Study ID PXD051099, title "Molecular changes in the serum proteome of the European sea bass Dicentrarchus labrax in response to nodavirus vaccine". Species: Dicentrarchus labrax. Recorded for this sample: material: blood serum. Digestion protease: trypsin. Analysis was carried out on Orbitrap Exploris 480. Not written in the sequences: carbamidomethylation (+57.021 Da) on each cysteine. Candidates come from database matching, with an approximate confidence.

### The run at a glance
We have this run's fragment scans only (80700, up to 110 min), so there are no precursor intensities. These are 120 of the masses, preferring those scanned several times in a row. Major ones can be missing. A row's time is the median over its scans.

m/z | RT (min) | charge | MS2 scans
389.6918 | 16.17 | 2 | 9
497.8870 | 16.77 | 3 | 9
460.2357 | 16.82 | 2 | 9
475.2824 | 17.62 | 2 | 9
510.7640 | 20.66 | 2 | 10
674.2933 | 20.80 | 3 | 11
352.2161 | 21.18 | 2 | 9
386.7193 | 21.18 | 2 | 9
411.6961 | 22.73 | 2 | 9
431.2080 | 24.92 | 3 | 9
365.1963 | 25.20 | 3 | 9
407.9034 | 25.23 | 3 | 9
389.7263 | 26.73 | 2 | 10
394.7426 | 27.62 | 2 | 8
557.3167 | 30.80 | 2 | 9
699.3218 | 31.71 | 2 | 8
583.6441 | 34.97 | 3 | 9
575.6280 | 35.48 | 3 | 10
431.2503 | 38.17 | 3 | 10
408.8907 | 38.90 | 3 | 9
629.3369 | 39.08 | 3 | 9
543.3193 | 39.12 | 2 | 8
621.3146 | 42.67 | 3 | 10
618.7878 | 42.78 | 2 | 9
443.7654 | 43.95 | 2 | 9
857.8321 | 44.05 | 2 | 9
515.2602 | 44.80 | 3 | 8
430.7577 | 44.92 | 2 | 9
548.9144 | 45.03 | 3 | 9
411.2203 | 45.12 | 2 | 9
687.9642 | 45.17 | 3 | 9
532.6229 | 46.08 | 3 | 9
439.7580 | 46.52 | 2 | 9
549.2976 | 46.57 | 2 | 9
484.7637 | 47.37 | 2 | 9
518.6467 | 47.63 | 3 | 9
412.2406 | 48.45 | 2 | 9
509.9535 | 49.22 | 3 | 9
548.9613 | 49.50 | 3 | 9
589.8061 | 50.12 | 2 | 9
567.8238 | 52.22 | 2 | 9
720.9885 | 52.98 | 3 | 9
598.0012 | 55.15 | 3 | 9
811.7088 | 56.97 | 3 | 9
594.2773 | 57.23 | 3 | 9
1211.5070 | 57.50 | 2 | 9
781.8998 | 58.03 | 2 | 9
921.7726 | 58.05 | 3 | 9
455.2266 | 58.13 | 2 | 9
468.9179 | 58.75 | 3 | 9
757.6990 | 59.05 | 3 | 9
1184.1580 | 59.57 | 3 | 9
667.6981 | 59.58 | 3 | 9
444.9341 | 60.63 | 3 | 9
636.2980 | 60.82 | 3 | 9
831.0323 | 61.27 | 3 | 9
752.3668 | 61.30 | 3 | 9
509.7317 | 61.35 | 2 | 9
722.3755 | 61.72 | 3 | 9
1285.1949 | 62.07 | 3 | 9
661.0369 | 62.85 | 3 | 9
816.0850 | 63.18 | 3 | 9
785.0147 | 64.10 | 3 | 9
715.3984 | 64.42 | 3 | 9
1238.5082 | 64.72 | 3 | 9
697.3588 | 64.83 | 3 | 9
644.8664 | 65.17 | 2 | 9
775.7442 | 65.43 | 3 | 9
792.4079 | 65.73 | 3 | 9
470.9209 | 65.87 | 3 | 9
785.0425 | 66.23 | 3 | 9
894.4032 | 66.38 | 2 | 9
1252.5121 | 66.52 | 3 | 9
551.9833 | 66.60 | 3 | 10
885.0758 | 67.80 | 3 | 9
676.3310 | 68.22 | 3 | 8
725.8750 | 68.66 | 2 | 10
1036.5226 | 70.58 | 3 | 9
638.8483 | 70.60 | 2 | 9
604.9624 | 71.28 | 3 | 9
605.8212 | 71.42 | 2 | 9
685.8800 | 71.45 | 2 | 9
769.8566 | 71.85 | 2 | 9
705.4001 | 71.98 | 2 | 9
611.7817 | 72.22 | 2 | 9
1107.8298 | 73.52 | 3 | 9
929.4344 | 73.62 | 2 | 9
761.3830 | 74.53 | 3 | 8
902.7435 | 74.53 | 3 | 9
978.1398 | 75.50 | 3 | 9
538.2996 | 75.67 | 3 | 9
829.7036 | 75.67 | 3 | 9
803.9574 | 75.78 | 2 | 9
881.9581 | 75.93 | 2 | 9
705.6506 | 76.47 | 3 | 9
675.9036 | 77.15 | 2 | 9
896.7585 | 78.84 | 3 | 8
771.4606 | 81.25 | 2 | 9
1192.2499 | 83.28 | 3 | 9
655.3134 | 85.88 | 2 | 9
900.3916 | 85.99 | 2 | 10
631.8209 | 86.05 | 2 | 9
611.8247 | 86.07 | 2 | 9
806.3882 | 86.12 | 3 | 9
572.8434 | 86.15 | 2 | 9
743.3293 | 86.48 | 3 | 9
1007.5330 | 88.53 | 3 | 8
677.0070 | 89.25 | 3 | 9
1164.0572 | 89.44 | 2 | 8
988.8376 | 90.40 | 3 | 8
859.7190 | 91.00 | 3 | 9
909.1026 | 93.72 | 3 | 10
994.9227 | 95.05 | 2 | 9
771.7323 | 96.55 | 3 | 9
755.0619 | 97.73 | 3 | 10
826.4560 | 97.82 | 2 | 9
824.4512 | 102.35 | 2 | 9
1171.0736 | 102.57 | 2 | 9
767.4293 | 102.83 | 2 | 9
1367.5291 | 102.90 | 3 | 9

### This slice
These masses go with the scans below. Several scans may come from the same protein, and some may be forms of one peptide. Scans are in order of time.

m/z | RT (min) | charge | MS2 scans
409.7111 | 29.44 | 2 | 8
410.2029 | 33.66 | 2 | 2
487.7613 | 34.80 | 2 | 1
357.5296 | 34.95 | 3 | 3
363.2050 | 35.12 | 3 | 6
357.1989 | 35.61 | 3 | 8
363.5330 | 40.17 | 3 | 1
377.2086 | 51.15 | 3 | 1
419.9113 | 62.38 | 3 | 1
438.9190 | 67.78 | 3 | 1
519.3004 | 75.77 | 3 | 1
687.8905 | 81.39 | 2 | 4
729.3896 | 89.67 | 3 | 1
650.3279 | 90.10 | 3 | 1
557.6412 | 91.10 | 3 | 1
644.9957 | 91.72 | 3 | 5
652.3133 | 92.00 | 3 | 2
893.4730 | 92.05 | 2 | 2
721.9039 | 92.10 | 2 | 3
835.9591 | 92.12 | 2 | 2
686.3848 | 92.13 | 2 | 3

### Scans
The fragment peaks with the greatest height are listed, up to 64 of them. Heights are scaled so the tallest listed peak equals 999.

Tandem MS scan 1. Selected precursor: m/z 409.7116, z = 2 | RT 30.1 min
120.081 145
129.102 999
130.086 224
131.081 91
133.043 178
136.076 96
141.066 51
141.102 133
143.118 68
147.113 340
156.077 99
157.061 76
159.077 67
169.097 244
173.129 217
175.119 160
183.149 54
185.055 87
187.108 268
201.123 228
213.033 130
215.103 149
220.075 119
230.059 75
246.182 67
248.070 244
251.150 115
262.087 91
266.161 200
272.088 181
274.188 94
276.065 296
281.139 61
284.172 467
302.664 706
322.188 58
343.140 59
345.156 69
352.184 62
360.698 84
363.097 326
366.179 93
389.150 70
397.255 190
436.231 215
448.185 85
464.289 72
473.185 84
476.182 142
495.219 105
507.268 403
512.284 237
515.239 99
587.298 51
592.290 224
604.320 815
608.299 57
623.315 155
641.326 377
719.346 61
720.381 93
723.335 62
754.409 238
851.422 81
Proposed peptide: VDPANFR
Confidence: 99%
Assigned peaks: 120.081 is imm(F); 175.119 is y1; 187.108 is a2; 215.103 is b2; 302.664 is y5++; 322.188 is y2; 436.231 is y3; 507.268 is y4; 587.298 is y5-NH3; 604.320 is y5; 719.346 is y6
Probably co-isolated: LSCDIEDIHK, charge 3, m/z 410.53; its peaks: 147.113 is y1; 201.123 is b2; 284.172 is y2; 397.255 is y3; 476.182 is b4; 512.284 is y4; 641.326 is y5; 754.409 is y6

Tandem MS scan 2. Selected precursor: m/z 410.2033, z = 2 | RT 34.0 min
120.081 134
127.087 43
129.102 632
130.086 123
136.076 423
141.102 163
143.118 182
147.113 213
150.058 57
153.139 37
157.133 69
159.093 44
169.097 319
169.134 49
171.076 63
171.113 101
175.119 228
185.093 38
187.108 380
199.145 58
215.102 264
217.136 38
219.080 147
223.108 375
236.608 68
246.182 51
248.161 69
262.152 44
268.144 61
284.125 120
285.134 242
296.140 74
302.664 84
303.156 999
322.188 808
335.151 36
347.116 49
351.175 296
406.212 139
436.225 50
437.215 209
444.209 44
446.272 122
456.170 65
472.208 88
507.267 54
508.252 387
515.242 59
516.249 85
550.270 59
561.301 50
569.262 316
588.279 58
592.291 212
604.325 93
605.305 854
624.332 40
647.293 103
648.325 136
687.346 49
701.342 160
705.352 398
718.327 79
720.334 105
Against scan 1, the neutral mass is about 0.98 Da heavier. Shared peaks include that scan's b2, y1 and y2. Shifted by that mass, divided by the ion's charge: scan 1's y3 to 437.215, y4 to 508.252, y5 to 605.305, y5++ to 303.156, y6 to 720.334.
Proposed peptide: VDPAN(deam)FR
Confidence: 99%
Assigned peaks: 120.081 is imm(F); 175.119 is y1; 187.108 is a2; 215.102 is b2; 284.125 is internal DPA; 303.156 is y5++; 322.188 is y2; 437.215 is y3; 508.252 is y4; 588.279 is y5-NH3; 605.305 is y5; 720.334 is y6

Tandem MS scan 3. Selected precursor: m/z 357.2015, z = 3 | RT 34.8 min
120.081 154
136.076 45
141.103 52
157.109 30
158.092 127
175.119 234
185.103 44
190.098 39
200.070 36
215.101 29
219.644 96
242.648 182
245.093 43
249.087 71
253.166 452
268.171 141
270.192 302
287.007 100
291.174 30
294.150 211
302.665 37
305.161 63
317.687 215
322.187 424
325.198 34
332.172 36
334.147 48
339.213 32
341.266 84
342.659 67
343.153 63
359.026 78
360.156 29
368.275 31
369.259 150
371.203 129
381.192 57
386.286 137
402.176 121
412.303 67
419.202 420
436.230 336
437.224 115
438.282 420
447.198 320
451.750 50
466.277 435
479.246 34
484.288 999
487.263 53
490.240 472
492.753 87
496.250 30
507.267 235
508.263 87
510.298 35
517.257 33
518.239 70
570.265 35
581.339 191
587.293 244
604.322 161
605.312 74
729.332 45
Relative to scan 1, the neutral mass is about 251.17 Da heavier. The peaks in common include scan 1's y1, y2, y3, y4, y5 and y5++. Moved by the same mass: that scan's b2 to 466.277 (b4 here).
Proposed peptide: LRVD(-h2o)PANFR
Confidence: 90%
Assigned peaks: 120.081 is imm(F); 157.109 is y1-H2O; 158.092 is y1-NH3; 175.119 is y1; 253.166 is b2-NH3; 270.192 is b2; 294.150 is y5-NH3++; 302.665 is y5++; 305.161 is y2-NH3; 317.687 is b6++; 322.187 is y2; 341.266 is a3; 342.659 is y6-NH3++; 369.259 is b3; 419.202 is y3-NH3; 436.230 is y3; 438.282 is a4; 466.277 is b4; 490.240 is y4-NH3; 507.267 is y4; 587.293 is y5-NH3; 604.322 is y5

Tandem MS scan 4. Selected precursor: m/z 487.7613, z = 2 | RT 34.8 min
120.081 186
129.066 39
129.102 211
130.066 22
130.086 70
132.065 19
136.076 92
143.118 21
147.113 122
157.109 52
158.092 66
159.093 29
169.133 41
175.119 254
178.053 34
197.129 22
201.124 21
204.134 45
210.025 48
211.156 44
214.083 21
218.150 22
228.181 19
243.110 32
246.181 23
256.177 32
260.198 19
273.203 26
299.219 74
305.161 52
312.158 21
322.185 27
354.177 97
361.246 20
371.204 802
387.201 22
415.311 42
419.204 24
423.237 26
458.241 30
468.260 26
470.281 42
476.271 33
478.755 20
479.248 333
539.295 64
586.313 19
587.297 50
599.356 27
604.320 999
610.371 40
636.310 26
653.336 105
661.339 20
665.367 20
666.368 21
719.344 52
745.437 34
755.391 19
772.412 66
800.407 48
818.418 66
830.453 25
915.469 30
Compared with scan 1, the neutral mass is about 156.10 Da heavier. The peaks in common include that scan's y1, y2, y5 and y6. Moved by the same mass: scan 1's b2 to 371.204 (b3 here).
Proposed peptide: RVDPANFR
Confidence: 99%
Assigned peaks: 120.081 is imm(F); 157.109 is y1-H2O; 158.092 is y1-NH3; 175.119 is y1; 228.181 is a2; 256.177 is b2; 305.161 is y2-NH3; 312.158 is internal VDP; 322.185 is y2; 354.177 is b3-NH3; 371.204 is b3; 419.204 is y3-NH3; 468.260 is b4; 478.755 is prec-H2O++; 479.248 is prec-NH3++; 539.295 is b5; 587.297 is y5-NH3; 604.320 is y5; 636.310 is b6-NH3; 653.336 is b6; 719.344 is y6; 772.412 is a7; 800.407 is b7; 818.418 is y7

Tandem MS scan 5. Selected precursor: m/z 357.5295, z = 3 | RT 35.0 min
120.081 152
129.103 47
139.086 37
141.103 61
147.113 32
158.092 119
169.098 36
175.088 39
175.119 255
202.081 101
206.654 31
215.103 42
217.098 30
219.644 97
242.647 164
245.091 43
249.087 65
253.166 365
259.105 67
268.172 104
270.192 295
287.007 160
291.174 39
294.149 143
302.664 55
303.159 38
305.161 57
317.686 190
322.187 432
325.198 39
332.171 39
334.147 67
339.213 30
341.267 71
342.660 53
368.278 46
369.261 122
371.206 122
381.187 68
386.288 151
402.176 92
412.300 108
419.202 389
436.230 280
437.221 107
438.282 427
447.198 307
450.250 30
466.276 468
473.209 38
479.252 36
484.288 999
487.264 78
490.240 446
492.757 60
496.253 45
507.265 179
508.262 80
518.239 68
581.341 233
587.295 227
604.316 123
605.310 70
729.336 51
Against scan 3, the neutral mass is about 0.98 Da heavier. Recurring here: that scan's b2, b3, y1 and y2.
Proposed peptide: LRVDPAN(-nh3)FR
Confidence: 75%
Assigned peaks: 120.081 is imm(F); 141.103 is internal PA-CO; 158.092 is y1-NH3; 169.098 is internal PA; 175.119 is y1; 215.103 is internal VD; 217.098 is internal N(-nh3)F-CO; 242.647 is b4++; 245.091 is internal N(-nh3)F; 253.166 is b2-NH3; 270.192 is b2; 291.174 is b5++; 294.149 is y5++; 305.161 is y2-NH3; 317.686 is b6-H2O++; 322.187 is y2; 341.267 is a3; 342.660 is y6-H2O++; 369.261 is b3; 371.206 is internal RVD; 402.176 is y3-NH3; 419.202 is y3; 466.276 is b4-H2O; 473.209 is y4-NH3; 479.252 is y8++; 484.288 is b4; 490.240 is y4; 581.341 is b5; 587.295 is y5

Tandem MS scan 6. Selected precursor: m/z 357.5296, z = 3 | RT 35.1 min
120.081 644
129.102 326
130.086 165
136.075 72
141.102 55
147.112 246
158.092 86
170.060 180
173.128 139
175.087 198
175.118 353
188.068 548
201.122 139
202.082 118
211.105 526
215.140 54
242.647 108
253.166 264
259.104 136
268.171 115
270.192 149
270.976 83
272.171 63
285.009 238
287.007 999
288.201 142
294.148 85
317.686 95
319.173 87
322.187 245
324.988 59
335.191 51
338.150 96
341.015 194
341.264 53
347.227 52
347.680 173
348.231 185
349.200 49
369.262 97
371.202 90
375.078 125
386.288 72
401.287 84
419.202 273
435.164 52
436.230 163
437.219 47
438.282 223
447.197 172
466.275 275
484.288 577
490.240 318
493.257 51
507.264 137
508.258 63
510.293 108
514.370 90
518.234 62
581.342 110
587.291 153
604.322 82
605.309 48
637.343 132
Proposed peptide: LRVDPAN(-nh3)FR
Confidence: 45%
Assigned peaks: 120.081 is imm(F); 158.092 is y1-NH3; 175.118 is y1; 242.647 is b4++; 253.166 is b2-NH3; 270.192 is b2; 294.148 is y5++; 317.686 is b6-H2O++; 322.187 is y2; 341.264 is a3; 369.262 is b3; 371.202 is internal RVD; 419.202 is y3; 466.275 is b4-H2O; 484.288 is b4; 490.240 is y4; 581.342 is b5; 587.291 is y5

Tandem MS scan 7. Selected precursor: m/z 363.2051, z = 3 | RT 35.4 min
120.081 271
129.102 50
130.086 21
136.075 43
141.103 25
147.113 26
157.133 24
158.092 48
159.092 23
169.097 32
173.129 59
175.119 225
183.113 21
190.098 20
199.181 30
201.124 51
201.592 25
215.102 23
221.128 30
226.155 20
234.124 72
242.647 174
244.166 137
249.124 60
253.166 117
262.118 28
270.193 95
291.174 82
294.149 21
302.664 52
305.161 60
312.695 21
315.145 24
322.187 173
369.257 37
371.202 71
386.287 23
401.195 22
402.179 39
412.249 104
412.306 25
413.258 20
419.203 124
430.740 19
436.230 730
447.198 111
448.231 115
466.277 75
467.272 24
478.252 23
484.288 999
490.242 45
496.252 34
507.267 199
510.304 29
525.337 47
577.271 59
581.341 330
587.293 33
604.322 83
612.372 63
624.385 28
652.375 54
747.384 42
Relative to scan 3, the neutral mass is about 18.01 Da heavier. Recurring here: scan 3's b2, b3, y1, y2, y3, y4, y5 and y5++. Shifted by that mass: that scan's b4 to 484.288.
Proposed peptide: LRVDPANFR
Confidence: 99%
Assigned peaks: 120.081 is imm(F); 141.103 is internal PA-CO; 158.092 is y1-NH3; 169.097 is internal PA; 175.119 is y1; 215.102 is internal VD; 234.124 is internal NF-CO; 242.647 is b4++; 253.166 is b2-NH3; 262.118 is internal NF; 270.193 is b2; 291.174 is b5++; 294.149 is y5-NH3++; 302.664 is y5++; 305.161 is y2-NH3; 322.187 is y2; 369.257 is b3; 371.202 is internal RVD; 401.195 is y7-NH3++; 419.203 is y3-NH3; 436.230 is y3; 466.277 is b4-H2O; 484.288 is b4; 490.242 is y4-NH3; 507.267 is y4; 581.341 is b5; 587.293 is y5-NH3; 604.322 is y5; 624.385 is a6; 652.375 is b6

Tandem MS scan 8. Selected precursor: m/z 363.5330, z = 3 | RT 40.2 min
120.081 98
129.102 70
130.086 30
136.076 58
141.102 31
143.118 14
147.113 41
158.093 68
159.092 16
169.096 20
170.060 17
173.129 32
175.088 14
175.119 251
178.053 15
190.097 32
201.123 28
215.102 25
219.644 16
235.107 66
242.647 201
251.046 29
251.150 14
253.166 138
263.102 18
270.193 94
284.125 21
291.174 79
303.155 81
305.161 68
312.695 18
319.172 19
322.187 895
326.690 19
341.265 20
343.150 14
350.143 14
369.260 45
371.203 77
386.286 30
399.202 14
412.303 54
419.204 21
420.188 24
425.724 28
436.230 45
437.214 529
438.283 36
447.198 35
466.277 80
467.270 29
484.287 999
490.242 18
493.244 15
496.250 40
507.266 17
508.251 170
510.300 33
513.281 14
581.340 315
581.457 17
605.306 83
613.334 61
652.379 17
Relative to scan 7, this peptide measures about 0.98 Da heavier. The peaks in common include scan 7's b3, b4, b4++, b5, b5++, b6, y1 and y2. Moved by the same mass, divided by the ion's charge: that scan's y3 to 437.214, y4 to 508.251, y5 to 605.306, y5++ to 303.155.
Proposed peptide: LRVDPAN(deam)FR
Confidence: 99%
Assigned peaks: 120.081 is imm(F); 141.102 is internal PA-CO; 158.093 is y1-NH3; 169.096 is internal PA; 175.119 is y1; 215.102 is internal VD; 235.107 is internal N(deam)F-CO; 242.647 is b4++; 253.166 is b2-NH3; 263.102 is internal N(deam)F; 270.193 is b2; 284.125 is internal DPA; 291.174 is b5++; 303.155 is y5++; 305.161 is y2-NH3; 322.187 is y2; 326.690 is b6++; 341.265 is a3; 369.260 is b3; 371.203 is internal RVD; 419.204 is y3-H2O; 420.188 is y3-NH3; 437.214 is y3; 466.277 is b4-H2O; 484.287 is b4; 490.242 is y4-H2O; 508.251 is y4; 581.340 is b5; 605.306 is y5; 652.379 is b6

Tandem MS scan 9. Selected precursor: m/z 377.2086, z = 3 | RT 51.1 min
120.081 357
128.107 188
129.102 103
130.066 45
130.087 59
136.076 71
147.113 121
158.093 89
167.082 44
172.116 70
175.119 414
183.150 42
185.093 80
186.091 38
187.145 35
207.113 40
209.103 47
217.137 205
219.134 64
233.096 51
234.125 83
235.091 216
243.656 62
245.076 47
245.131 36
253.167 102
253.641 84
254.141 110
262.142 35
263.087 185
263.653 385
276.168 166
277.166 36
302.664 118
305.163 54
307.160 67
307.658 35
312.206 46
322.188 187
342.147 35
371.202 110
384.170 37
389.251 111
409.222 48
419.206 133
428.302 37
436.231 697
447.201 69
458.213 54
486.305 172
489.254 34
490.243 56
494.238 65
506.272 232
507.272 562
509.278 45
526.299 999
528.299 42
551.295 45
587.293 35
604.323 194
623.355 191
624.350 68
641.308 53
Compared with scan 7, this peptide measures about 42.01 Da heavier. Recurring here: that scan's y1, y2, y3, y4, y5 and y5++. Moved by the same mass, divided by the ion's charge: that scan's b2 to 312.206, b4 to 526.299, b4++ to 263.653, b5 to 623.355.
Proposed peptide: (ac)-LRVDPANFR
Confidence: 80%
Assigned peaks: 120.081 is imm(F); 128.107 is a1; 158.093 is y1-NH3; 175.119 is y1; 254.141 is y4++; 263.653 is b4++; 302.664 is y5++; 305.163 is y2-NH3; 312.206 is b2; 322.188 is y2; 371.202 is prec-H2O+++; 419.206 is y3-NH3; 436.231 is y3; 490.243 is y4-NH3; 507.272 is y4; 509.278 is b4-NH3; 526.299 is b4; 587.293 is y5-NH3; 604.323 is y5; 623.355 is b5

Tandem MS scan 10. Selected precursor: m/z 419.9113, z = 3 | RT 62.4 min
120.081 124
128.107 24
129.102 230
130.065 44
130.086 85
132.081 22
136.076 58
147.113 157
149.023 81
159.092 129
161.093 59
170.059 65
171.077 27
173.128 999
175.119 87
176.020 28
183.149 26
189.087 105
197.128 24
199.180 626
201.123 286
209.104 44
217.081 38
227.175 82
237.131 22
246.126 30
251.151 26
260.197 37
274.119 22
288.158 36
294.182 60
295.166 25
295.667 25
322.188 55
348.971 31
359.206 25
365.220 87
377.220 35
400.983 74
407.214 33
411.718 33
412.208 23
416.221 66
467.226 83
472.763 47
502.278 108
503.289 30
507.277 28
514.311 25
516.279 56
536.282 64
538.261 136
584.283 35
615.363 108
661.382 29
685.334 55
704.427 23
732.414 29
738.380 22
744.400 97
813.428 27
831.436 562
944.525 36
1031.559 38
Proposed peptide: LISLSELHAFK
Confidence: 99%
Assigned peaks: 120.081 is imm(F); 129.102 is y1-H2O; 130.086 is y1-NH3; 147.113 is y1; 173.128 is internal IS-CO; 189.087 is internal SE-CO; 199.180 is a2; 201.123 is internal IS; 209.104 is internal HA; 217.081 is internal SE; 227.175 is b2; 251.151 is internal LH; 288.158 is internal SLS; 294.182 is y2; 322.188 is internal LHA; 365.220 is y3; 407.214 is y7-H2O++; 416.221 is y7++; 467.226 is internal SELH; 472.763 is y8++; 502.278 is y4; 507.277 is y9-H2O++; 516.279 is y9++; 615.363 is y5; 744.400 is y6; 813.428 is y7-H2O; 831.436 is y7; 944.525 is y8; 1031.559 is y9

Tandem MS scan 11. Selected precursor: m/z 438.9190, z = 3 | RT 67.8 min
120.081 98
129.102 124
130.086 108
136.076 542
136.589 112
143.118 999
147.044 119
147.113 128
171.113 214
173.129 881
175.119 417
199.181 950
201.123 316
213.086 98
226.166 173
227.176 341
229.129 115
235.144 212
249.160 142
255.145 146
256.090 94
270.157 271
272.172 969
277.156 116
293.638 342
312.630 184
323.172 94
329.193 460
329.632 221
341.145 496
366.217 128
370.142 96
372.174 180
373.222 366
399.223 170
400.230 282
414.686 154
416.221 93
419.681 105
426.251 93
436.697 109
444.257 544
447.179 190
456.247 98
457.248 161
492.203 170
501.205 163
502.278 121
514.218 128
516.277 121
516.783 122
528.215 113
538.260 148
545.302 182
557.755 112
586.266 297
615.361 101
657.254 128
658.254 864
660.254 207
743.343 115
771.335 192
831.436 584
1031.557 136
Compared with scan 10, this peptide measures about 57.02 Da heavier. The peaks in common include that scan's y1, y4, y5, y7, y7++, y9 and y9++.
Proposed peptide: GLISLSELHAFK
Confidence: 90%
Assigned peaks: 120.081 is imm(F); 129.102 is y1-H2O; 130.086 is y1-NH3; 143.118 is a2; 147.113 is y1; 171.113 is b2; 277.156 is y2-NH3; 416.221 is y7++; 502.278 is y4; 516.277 is y9++; 516.783 is y9++ M+1; 615.361 is y5; 831.436 is y7; 1031.557 is y9

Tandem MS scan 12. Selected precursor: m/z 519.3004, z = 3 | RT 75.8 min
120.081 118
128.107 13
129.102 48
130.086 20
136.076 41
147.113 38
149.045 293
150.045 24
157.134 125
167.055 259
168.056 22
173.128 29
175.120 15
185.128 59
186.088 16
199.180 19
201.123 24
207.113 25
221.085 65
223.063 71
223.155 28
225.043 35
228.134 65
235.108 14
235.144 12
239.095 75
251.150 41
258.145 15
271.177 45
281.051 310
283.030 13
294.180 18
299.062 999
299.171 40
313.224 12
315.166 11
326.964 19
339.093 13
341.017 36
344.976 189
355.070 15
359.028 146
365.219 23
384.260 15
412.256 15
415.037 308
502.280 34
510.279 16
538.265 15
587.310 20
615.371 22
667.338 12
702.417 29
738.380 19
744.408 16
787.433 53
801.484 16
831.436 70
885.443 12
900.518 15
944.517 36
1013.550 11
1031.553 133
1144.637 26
Relative to scan 11, the neutral mass is about 241.14 Da heavier. Recurring here: that scan's y1, y4, y7 and y9. Moved by the same mass: scan 11's b2 to 412.256 (b5 here).
Proposed peptide: LAGGLISLSELHAFK
Confidence: 99%
Assigned peaks: 120.081 is imm(F); 129.102 is y1-H2O; 130.086 is y1-NH3; 147.113 is y1; 157.134 is a2; 185.128 is b2; 271.177 is a4; 294.180 is y2; 299.171 is b4; 365.219 is y3; 384.260 is a5; 412.256 is b5; 502.280 is y4; 744.408 is y6; 831.436 is y7; 944.517 is y8; 1013.550 is y9-H2O; 1031.553 is y9; 1144.637 is y10

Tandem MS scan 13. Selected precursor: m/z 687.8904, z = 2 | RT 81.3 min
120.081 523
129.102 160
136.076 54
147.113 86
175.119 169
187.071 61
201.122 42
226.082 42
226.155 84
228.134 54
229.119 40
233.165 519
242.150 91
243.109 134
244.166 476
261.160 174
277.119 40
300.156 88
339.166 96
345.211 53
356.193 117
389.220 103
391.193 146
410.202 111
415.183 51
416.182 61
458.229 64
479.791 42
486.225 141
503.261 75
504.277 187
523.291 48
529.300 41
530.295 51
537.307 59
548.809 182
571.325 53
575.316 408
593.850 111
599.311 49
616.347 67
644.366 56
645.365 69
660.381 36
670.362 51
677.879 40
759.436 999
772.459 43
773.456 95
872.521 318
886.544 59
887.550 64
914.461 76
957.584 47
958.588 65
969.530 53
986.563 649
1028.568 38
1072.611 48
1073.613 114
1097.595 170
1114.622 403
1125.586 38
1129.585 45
Proposed peptide: FLQNLALALSER
Confidence: 99%
Assigned peaks: 120.081 is imm(F); 175.119 is y1; 201.122 is internal LS; 228.134 is internal NL; 233.165 is a2; 242.150 is internal LQ; 243.109 is internal QN; 261.160 is b2; 356.193 is internal LQN; 389.220 is b3; 391.193 is y3; 503.261 is b4; 504.277 is y4; 548.809 is y10-H2O++; 575.316 is y5; 616.347 is b5; 670.362 is b6-NH3; 759.436 is y7; 872.521 is y8; 969.530 is y9-NH3; 986.563 is y9; 1097.595 is y10-NH3; 1114.622 is y10

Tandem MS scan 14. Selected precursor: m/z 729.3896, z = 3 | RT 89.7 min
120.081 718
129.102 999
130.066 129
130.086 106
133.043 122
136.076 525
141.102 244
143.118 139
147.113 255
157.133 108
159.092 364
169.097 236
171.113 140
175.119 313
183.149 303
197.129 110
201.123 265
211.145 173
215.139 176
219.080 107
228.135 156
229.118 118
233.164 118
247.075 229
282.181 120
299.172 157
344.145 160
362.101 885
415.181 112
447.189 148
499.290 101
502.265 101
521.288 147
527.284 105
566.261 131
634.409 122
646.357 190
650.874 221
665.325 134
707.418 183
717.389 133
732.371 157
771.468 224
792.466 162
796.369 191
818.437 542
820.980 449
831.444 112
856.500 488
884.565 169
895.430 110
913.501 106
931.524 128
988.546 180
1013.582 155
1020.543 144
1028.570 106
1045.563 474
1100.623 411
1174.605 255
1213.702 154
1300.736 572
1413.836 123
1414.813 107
Proposed peptide: MDDLAGGLISLSELHAFKLR
Confidence: 99%
Assigned peaks: 120.081 is imm(F); 175.119 is y1; 219.080 is a2; 228.135 is internal GGL; 247.075 is b2; 282.181 is y4++; 299.172 is internal LAGG; 344.145 is internal DDL; 362.101 is b3; 415.181 is internal DDLA; 634.409 is y5; 650.874 is y11++; 707.418 is y12++; 771.468 is y6; 792.466 is y14++; 820.980 is y15++; 856.500 is y16++; 1013.582 is y8; 1100.623 is y9; 1213.702 is y10; 1300.736 is y11; 1413.836 is y12

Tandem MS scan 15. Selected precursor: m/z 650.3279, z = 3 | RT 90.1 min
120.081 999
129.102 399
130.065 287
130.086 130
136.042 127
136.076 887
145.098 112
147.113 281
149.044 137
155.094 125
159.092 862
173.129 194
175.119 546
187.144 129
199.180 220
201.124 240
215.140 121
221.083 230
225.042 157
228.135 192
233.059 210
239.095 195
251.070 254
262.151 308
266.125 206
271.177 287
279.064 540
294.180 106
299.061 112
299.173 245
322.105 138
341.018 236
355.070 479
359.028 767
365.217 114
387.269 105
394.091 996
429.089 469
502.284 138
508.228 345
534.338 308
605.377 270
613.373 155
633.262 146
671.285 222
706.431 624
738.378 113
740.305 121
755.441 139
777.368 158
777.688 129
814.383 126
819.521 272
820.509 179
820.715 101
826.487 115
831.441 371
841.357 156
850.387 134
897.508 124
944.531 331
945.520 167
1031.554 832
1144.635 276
Relative to scan 12, the neutral mass is about 393.08 Da heavier. Recurring here: scan 12's y1, y2, y3, y4, y7, y8, y9 and y10.
Proposed peptide: M(diox)DDLAGGLISLSELHAFK
Confidence: 85%
Assigned peaks: 120.081 is imm(F); 129.102 is y1-H2O; 130.086 is y1-NH3; 136.042 is a1; 147.113 is y1; 228.135 is internal GGL; 251.070 is a2; 279.064 is b2; 294.180 is y2; 299.173 is internal LAGG; 365.217 is y3; 394.091 is b3; 502.284 is y4; 831.441 is y7; 944.531 is y8; 1031.554 is y9; 1144.635 is y10

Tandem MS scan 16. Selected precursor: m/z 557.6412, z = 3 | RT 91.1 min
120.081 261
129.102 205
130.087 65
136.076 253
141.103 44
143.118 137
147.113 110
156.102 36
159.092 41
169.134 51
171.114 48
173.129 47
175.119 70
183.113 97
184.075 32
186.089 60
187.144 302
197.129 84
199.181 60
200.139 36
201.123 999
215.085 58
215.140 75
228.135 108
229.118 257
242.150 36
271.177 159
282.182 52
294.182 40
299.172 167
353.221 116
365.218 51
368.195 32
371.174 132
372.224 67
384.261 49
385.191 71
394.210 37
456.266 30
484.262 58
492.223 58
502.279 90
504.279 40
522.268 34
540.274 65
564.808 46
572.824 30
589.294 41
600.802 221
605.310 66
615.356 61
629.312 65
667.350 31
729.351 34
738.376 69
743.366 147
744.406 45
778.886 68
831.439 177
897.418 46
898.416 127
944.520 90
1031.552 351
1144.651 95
Relative to scan 12, the neutral mass is about 115.02 Da heavier. Recurring here: that scan's y2, y3, y4, y6, y7, y8, y9 and y10.
Proposed peptide: DLAGGLISLSELHAFK
Confidence: 99%
Assigned peaks: 120.081 is imm(F); 129.102 is y1-H2O; 130.087 is y1-NH3; 143.118 is internal GL-CO; 147.113 is y1; 171.114 is internal GL; 183.113 is y3++; 186.089 is internal AGG; 201.123 is a2; 228.135 is internal GGL; 229.118 is b2; 242.150 is internal LAG; 294.182 is y2; 299.172 is internal LAGG; 365.218 is y3; 502.279 is y4; 572.824 is y10++; 615.356 is y5; 744.406 is y6; 831.439 is y7; 944.520 is y8; 1031.552 is y9; 1144.651 is y10

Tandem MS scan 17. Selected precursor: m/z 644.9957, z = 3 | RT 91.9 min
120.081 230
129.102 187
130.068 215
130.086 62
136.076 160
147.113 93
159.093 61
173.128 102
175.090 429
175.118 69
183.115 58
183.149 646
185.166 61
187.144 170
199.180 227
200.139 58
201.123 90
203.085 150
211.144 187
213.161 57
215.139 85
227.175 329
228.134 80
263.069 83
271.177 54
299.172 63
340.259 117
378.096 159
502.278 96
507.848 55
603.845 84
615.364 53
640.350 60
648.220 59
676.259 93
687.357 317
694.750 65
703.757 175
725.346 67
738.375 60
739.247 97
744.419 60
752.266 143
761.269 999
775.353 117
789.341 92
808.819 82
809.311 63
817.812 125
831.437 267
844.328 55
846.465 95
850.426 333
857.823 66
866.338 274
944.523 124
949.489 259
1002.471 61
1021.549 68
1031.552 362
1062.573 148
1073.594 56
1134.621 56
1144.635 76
Relative to scan 15, this peptide measures about 16.00 Da lighter. The peaks in common include that scan's y1, y4, y7, y8, y9 and y10. Moved by the same mass: that scan's b2 to 263.069, b3 to 378.096.
Proposed peptide: M(ox)DDLAGGLISLSELHAFK
Confidence: 99%
Assigned peaks: 120.081 is imm(F); 129.102 is y1-H2O; 130.086 is y1-NH3; 147.113 is y1; 183.115 is y3++; 263.069 is b2; 378.096 is b3; 502.278 is y4; 615.364 is y5; 676.259 is b7; 725.346 is b8-CH4SO; 789.341 is b8; 831.437 is y7; 944.523 is y8; 1031.552 is y9; 1144.635 is y10
Probably co-isolated: LLIVYPWTQR, charge 2, m/z 644.87; its peaks: 175.118 is y1; 227.175 is b2; 340.259 is b3; 687.357 is y5; 850.426 is y6; 949.489 is y7; 1062.573 is y8

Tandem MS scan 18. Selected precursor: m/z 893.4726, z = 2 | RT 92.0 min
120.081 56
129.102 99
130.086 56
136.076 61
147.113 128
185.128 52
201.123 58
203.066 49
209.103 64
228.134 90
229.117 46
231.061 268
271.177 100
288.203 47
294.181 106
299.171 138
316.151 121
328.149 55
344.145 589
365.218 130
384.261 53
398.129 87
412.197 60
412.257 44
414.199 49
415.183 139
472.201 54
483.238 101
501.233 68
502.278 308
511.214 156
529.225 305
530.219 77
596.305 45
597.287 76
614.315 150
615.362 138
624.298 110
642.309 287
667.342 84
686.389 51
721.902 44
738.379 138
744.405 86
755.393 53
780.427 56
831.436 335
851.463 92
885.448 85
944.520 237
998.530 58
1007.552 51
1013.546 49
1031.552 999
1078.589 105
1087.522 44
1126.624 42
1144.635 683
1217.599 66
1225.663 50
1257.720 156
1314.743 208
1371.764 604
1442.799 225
Compared with scan 16, the neutral mass is about 115.03 Da heavier. Shared peaks include scan 16's y3, y4, y5, y6, y7, y8, y9 and y10. Shifted by that mass: scan 16's b2 to 344.145 (b3 here).
Proposed peptide: DDLAGGLISLSELHAFK
Confidence: 99%
Assigned peaks: 120.081 is imm(F); 129.102 is y1-H2O; 130.086 is y1-NH3; 147.113 is y1; 185.128 is internal LA; 201.123 is internal IS; 203.066 is a2; 209.103 is internal HA; 228.134 is internal GGL; 229.117 is internal DL; 231.061 is b2; 294.181 is y2; 299.171 is internal LAGG; 316.151 is a3; 344.145 is b3; 365.218 is y3; 415.183 is b4; 472.201 is b5; 501.233 is a6; 502.278 is y4; 511.214 is b6-H2O; 529.225 is b6; 614.315 is a7; 615.362 is y5; 624.298 is b7-H2O; 642.309 is b7; 686.389 is y13++; 721.902 is y14++; 744.405 is y6; 755.393 is b8; 831.436 is y7; 944.520 is y8; 1013.546 is y9-H2O; 1031.552 is y9; 1126.624 is y10-H2O; 1144.635 is y10; 1257.720 is y11; 1314.743 is y12; 1371.764 is y13; 1442.799 is y14

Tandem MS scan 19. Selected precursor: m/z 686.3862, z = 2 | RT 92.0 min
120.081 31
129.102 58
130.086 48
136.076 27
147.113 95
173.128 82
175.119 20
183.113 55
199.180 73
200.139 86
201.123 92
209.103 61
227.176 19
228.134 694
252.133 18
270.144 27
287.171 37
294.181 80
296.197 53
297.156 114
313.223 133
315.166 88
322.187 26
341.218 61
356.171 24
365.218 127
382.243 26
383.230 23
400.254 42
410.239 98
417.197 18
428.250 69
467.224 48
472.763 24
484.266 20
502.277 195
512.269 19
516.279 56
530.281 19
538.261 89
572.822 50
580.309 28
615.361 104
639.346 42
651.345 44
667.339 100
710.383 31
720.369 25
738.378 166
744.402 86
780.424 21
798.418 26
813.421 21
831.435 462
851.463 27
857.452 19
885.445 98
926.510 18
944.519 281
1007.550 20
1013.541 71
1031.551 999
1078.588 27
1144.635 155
Compared with scan 11, the neutral mass is about 57.02 Da heavier. Shared peaks include scan 11's y1, y4, y5, y7, y9 and y9++. Moved by the same mass: that scan's b2 to 228.134 (b3 here).
Proposed peptide: GGLISLSELHAFK
Confidence: 99%
Assigned peaks: 120.081 is imm(F); 129.102 is y1-H2O; 130.086 is y1-NH3; 147.113 is y1; 173.128 is internal IS-CO; 183.113 is internal IS-H2O; 199.180 is internal LI-CO; 200.139 is a3; 201.123 is internal IS; 209.103 is internal HA; 227.176 is internal LI; 228.134 is b3; 294.181 is y2; 313.223 is a4; 322.187 is internal LHA; 341.218 is b4; 356.171 is internal HAF; 365.218 is y3; 400.254 is a5; 410.239 is b5-H2O; 417.197 is internal SLSE; 428.250 is b5; 467.224 is internal SELH; 472.763 is y8++; 484.266 is y4-H2O; 502.277 is y4; 516.279 is y9++; 572.822 is y10++; 615.361 is y5; 744.402 is y6; 813.421 is y7-H2O; 831.435 is y7; 926.510 is y8-H2O; 944.519 is y8; 1007.550 is b10; 1013.541 is y9-H2O; 1031.551 is y9; 1078.588 is b11; 1144.635 is y10

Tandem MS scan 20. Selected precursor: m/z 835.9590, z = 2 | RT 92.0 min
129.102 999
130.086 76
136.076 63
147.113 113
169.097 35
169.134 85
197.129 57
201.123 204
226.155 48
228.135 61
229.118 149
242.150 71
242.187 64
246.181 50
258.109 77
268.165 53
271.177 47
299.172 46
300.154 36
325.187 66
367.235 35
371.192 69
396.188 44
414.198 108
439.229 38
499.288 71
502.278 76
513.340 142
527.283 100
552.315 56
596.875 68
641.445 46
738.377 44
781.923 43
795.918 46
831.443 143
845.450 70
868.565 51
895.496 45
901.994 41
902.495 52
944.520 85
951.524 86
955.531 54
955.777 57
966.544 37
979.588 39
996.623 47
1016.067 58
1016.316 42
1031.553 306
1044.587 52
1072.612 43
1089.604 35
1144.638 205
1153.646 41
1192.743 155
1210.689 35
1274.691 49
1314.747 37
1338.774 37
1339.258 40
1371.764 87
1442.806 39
The same neutral mass as scan 16, at another charge. Recurring here: scan 16's b2, y1, y4, y7, y8, y9 and y10.
Proposed peptide: DLAGGLISLSELHAFK
Confidence: 99%
Assigned peaks: 129.102 is y1-H2O; 130.086 is y1-NH3; 147.113 is y1; 201.123 is a2; 228.135 is internal GGL; 229.118 is b2; 242.150 is internal LAG; 299.172 is internal LAGG; 300.154 is b3; 396.188 is b5-H2O; 414.198 is b5; 499.288 is a6; 502.278 is y4; 527.283 is b6; 831.443 is y7; 944.520 is y8; 1031.553 is y9; 1144.638 is y10; 1314.747 is y12; 1371.764 is y13; 1442.806 is y14

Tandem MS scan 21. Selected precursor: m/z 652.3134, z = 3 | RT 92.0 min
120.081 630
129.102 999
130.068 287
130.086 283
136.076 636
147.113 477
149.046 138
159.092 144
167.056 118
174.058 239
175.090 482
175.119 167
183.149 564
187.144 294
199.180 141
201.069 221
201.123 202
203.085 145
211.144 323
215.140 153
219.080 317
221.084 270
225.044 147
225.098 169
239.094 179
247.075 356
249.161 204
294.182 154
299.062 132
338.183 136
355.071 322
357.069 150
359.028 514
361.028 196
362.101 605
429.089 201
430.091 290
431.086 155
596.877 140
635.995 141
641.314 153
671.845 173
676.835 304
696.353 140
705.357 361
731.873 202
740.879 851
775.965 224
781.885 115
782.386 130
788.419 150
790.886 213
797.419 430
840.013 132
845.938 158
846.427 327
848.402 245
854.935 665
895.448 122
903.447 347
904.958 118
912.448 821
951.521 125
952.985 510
Proposed peptide: MDDLAGGLISLSELHAFK plus a calcium ion in place of two protons (+37.947 Da), site not determined
Confidence: 40%
Assigned peaks: 120.081 is imm(F); 129.102 is y1-H2O; 130.086 is y1-NH3; 147.113 is y1; 201.123 is internal IS; 219.080 is a2; 247.075 is b2; 294.182 is y2; 362.101 is b3; 696.353 is y13-H2O++; 705.357 is y13++; 731.873 is y14-H2O++; 740.879 is y14++; 788.419 is y15-H2O++; 797.419 is y15++; 845.938 is y16-H2O++; 846.427 is y16-NH3++; 854.935 is y16++; 903.447 is y17-H2O++; 912.448 is y17++

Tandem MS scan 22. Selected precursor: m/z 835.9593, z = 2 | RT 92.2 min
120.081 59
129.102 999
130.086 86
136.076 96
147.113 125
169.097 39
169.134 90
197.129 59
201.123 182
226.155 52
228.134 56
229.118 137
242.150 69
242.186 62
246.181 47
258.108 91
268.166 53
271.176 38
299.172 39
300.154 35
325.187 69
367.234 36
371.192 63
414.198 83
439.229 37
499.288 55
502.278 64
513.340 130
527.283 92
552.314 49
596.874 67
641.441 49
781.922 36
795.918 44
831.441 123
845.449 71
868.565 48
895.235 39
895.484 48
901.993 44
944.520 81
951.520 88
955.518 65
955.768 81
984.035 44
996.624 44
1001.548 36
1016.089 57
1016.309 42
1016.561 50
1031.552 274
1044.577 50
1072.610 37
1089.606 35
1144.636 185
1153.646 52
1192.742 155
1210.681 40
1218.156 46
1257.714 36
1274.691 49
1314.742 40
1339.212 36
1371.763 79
Same precursor as scan 20 and at about the same time. The peaks in common include scan 20's y1, y4, y7, y8, y9, y10, y12 and y13.
Proposed peptide: DLAGGLISLSELHAFK
Confidence: 99%
Assigned peaks: 120.081 is imm(F); 129.102 is y1-H2O; 130.086 is y1-NH3; 147.113 is y1; 201.123 is a2; 228.134 is internal GGL; 229.118 is b2; 242.150 is internal LAG; 299.172 is internal LAGG; 300.154 is b3; 414.198 is b5; 499.288 is a6; 502.278 is y4; 527.283 is b6; 831.441 is y7; 944.520 is y8; 1031.552 is y9; 1144.636 is y10; 1257.714 is y11; 1314.742 is y12; 1371.763 is y13

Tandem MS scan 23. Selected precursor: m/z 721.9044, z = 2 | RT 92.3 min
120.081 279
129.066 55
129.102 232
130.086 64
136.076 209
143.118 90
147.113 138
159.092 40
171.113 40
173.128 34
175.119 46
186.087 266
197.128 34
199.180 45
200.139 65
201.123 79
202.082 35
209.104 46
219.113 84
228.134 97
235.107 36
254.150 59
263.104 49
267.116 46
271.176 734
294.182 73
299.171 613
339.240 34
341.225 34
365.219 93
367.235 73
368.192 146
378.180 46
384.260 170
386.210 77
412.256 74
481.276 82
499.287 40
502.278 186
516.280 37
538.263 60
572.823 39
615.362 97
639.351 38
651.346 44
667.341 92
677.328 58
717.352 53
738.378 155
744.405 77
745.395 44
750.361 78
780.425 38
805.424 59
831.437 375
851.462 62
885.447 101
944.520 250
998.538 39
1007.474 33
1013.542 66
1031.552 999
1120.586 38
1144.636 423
Against scan 19, the neutral mass is about 71.04 Da heavier. The peaks in common include scan 19's y5, y6, y7, y8, y9, y9++, y10 and y10++. Shifted by that mass: that scan's b3 to 299.171 (b4 here), b4 to 412.256 (b5 here), b5 to 499.287 (b6 here).
Proposed peptide: AGGLISLSELHAFK
Confidence: 99%
Assigned peaks: 120.081 is imm(F); 129.066 is b2; 129.102 is y1-H2O; 130.086 is y1-NH3; 143.118 is internal GL-CO; 147.113 is y1; 171.113 is internal GL; 173.128 is internal IS-CO; 186.087 is b3; 201.123 is internal IS; 209.104 is internal HA; 219.113 is internal AF; 228.134 is internal GGL; 271.176 is a4; 294.182 is y2; 299.171 is b4; 365.219 is y3; 384.260 is a5; 412.256 is b5; 481.276 is b6-H2O; 499.287 is b6; 502.278 is y4; 516.280 is y9++; 572.823 is y10++; 615.362 is y5; 744.405 is y6; 831.437 is y7; 944.520 is y8; 1013.542 is y9-H2O; 1031.552 is y9; 1144.636 is y10

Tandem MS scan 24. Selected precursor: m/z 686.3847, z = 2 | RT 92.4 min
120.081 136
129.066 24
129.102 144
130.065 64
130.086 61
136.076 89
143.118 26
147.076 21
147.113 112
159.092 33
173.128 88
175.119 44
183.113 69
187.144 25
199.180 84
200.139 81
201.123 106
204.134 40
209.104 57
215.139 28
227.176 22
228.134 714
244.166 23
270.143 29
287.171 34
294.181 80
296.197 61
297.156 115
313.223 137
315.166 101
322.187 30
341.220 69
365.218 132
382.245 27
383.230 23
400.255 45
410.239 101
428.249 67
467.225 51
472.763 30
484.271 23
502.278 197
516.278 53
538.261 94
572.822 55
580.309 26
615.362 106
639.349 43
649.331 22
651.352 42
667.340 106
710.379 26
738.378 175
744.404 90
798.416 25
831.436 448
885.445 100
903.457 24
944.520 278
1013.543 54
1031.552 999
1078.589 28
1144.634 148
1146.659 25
The same precursor as scan 19 and at about the same time. Recurring here: scan 19's y6, y7, y8, y8++, y9, y9++, y10 and y10++.
Proposed peptide: GGLISLSELHAFK
Confidence: 99%
Assigned peaks: 120.081 is imm(F); 129.102 is y1-H2O; 130.086 is y1-NH3; 147.113 is y1; 173.128 is internal IS-CO; 183.113 is internal IS-H2O; 199.180 is internal LI-CO; 200.139 is a3; 201.123 is internal IS; 209.104 is internal HA; 227.176 is internal LI; 228.134 is b3; 294.181 is y2; 313.223 is a4; 322.187 is internal LHA; 341.220 is b4; 365.218 is y3; 400.255 is a5; 410.239 is b5-H2O; 428.249 is b5; 467.225 is internal SELH; 472.763 is y8++; 502.278 is y4; 516.278 is y9++; 572.822 is y10++; 615.362 is y5; 744.404 is y6; 831.436 is y7; 944.520 is y8; 1013.543 is y9-H2O; 1031.552 is y9; 1078.589 is b11; 1144.634 is y10

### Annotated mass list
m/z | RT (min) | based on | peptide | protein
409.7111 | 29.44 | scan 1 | VDPANFR | Globin domain-containing protein (A0A8P4KR17)
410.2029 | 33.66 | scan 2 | VDPAN(deam)FR | Globin domain-containing protein (A0A8P4KR17)
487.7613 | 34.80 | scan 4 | RVDPANFR | Globin domain-containing protein (A0A8P4KR17)
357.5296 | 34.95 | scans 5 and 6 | LRVDPAN(-nh3)FR (uncertain) | Globin domain-containing protein (A0A8P4KR17), if the peptide is right
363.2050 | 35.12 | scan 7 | LRVDPANFR | Globin domain-containing protein (A0A8P4KR17)
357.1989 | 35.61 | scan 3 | LRVD(-h2o)PANFR | Globin domain-containing protein (A0A8P4KR17)
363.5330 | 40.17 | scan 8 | LRVDPAN(deam)FR | Globin domain-containing protein (A0A8P4KR17)
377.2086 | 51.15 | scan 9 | (ac)-LRVDPANFR (uncertain) | Globin domain-containing protein (A0A8P4KR17), if the peptide is right
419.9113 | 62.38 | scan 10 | LISLSELHAFK | Globin domain-containing protein (A0A8P4KR17)
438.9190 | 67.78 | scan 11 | GLISLSELHAFK | Globin domain-containing protein (A0A8P4KR17)
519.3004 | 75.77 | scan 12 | LAGGLISLSELHAFK | Globin domain-containing protein (A0A8P4KR17)
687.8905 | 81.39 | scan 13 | FLQNLALALSER | Globin domain-containing protein (A0A8P4KR17)
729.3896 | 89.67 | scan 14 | MDDLAGGLISLSELHAFKLR | Globin domain-containing protein (A0A8P4KR17)
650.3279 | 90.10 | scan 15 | M(diox)DDLAGGLISLSELHAFK | Globin domain-containing protein (A0A8P4KR17)
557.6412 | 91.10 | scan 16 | DLAGGLISLSELHAFK | Globin domain-containing protein (A0A8P4KR17)
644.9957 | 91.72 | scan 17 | M(ox)DDLAGGLISLSELHAFK | Globin domain-containing protein (A0A8P4KR17)
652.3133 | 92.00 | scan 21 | MDDLAGGLISLSELHAFK + a calcium ion in place of two protons (+37.947 Da) (site open) (only a guess) | Globin domain-containing protein (A0A8P4KR17), if the peptide is right
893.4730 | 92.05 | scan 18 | DDLAGGLISLSELHAFK | Globin domain-containing protein (A0A8P4KR17)
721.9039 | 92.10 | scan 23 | AGGLISLSELHAFK | Globin domain-containing protein (A0A8P4KR17)
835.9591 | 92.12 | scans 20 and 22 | DLAGGLISLSELHAFK | Globin domain-containing protein (A0A8P4KR17)
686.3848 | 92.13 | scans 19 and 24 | GGLISLSELHAFK | Globin domain-containing protein (A0A8P4KR17)

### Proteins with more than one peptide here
- Scans 1, 2, 3, 4, 7, 8, 10, 11, 12, 13, 14, 15, 16, 17, 18, 19, 20, 22, 23 and 24: 13 peptides of Globin domain-containing protein (LOC127357144, A0A8P4KR17). These scans cover residues 89-115 and 144-155 of its 157 residues. Scans 5, 6, 9 and 21 may belong here too.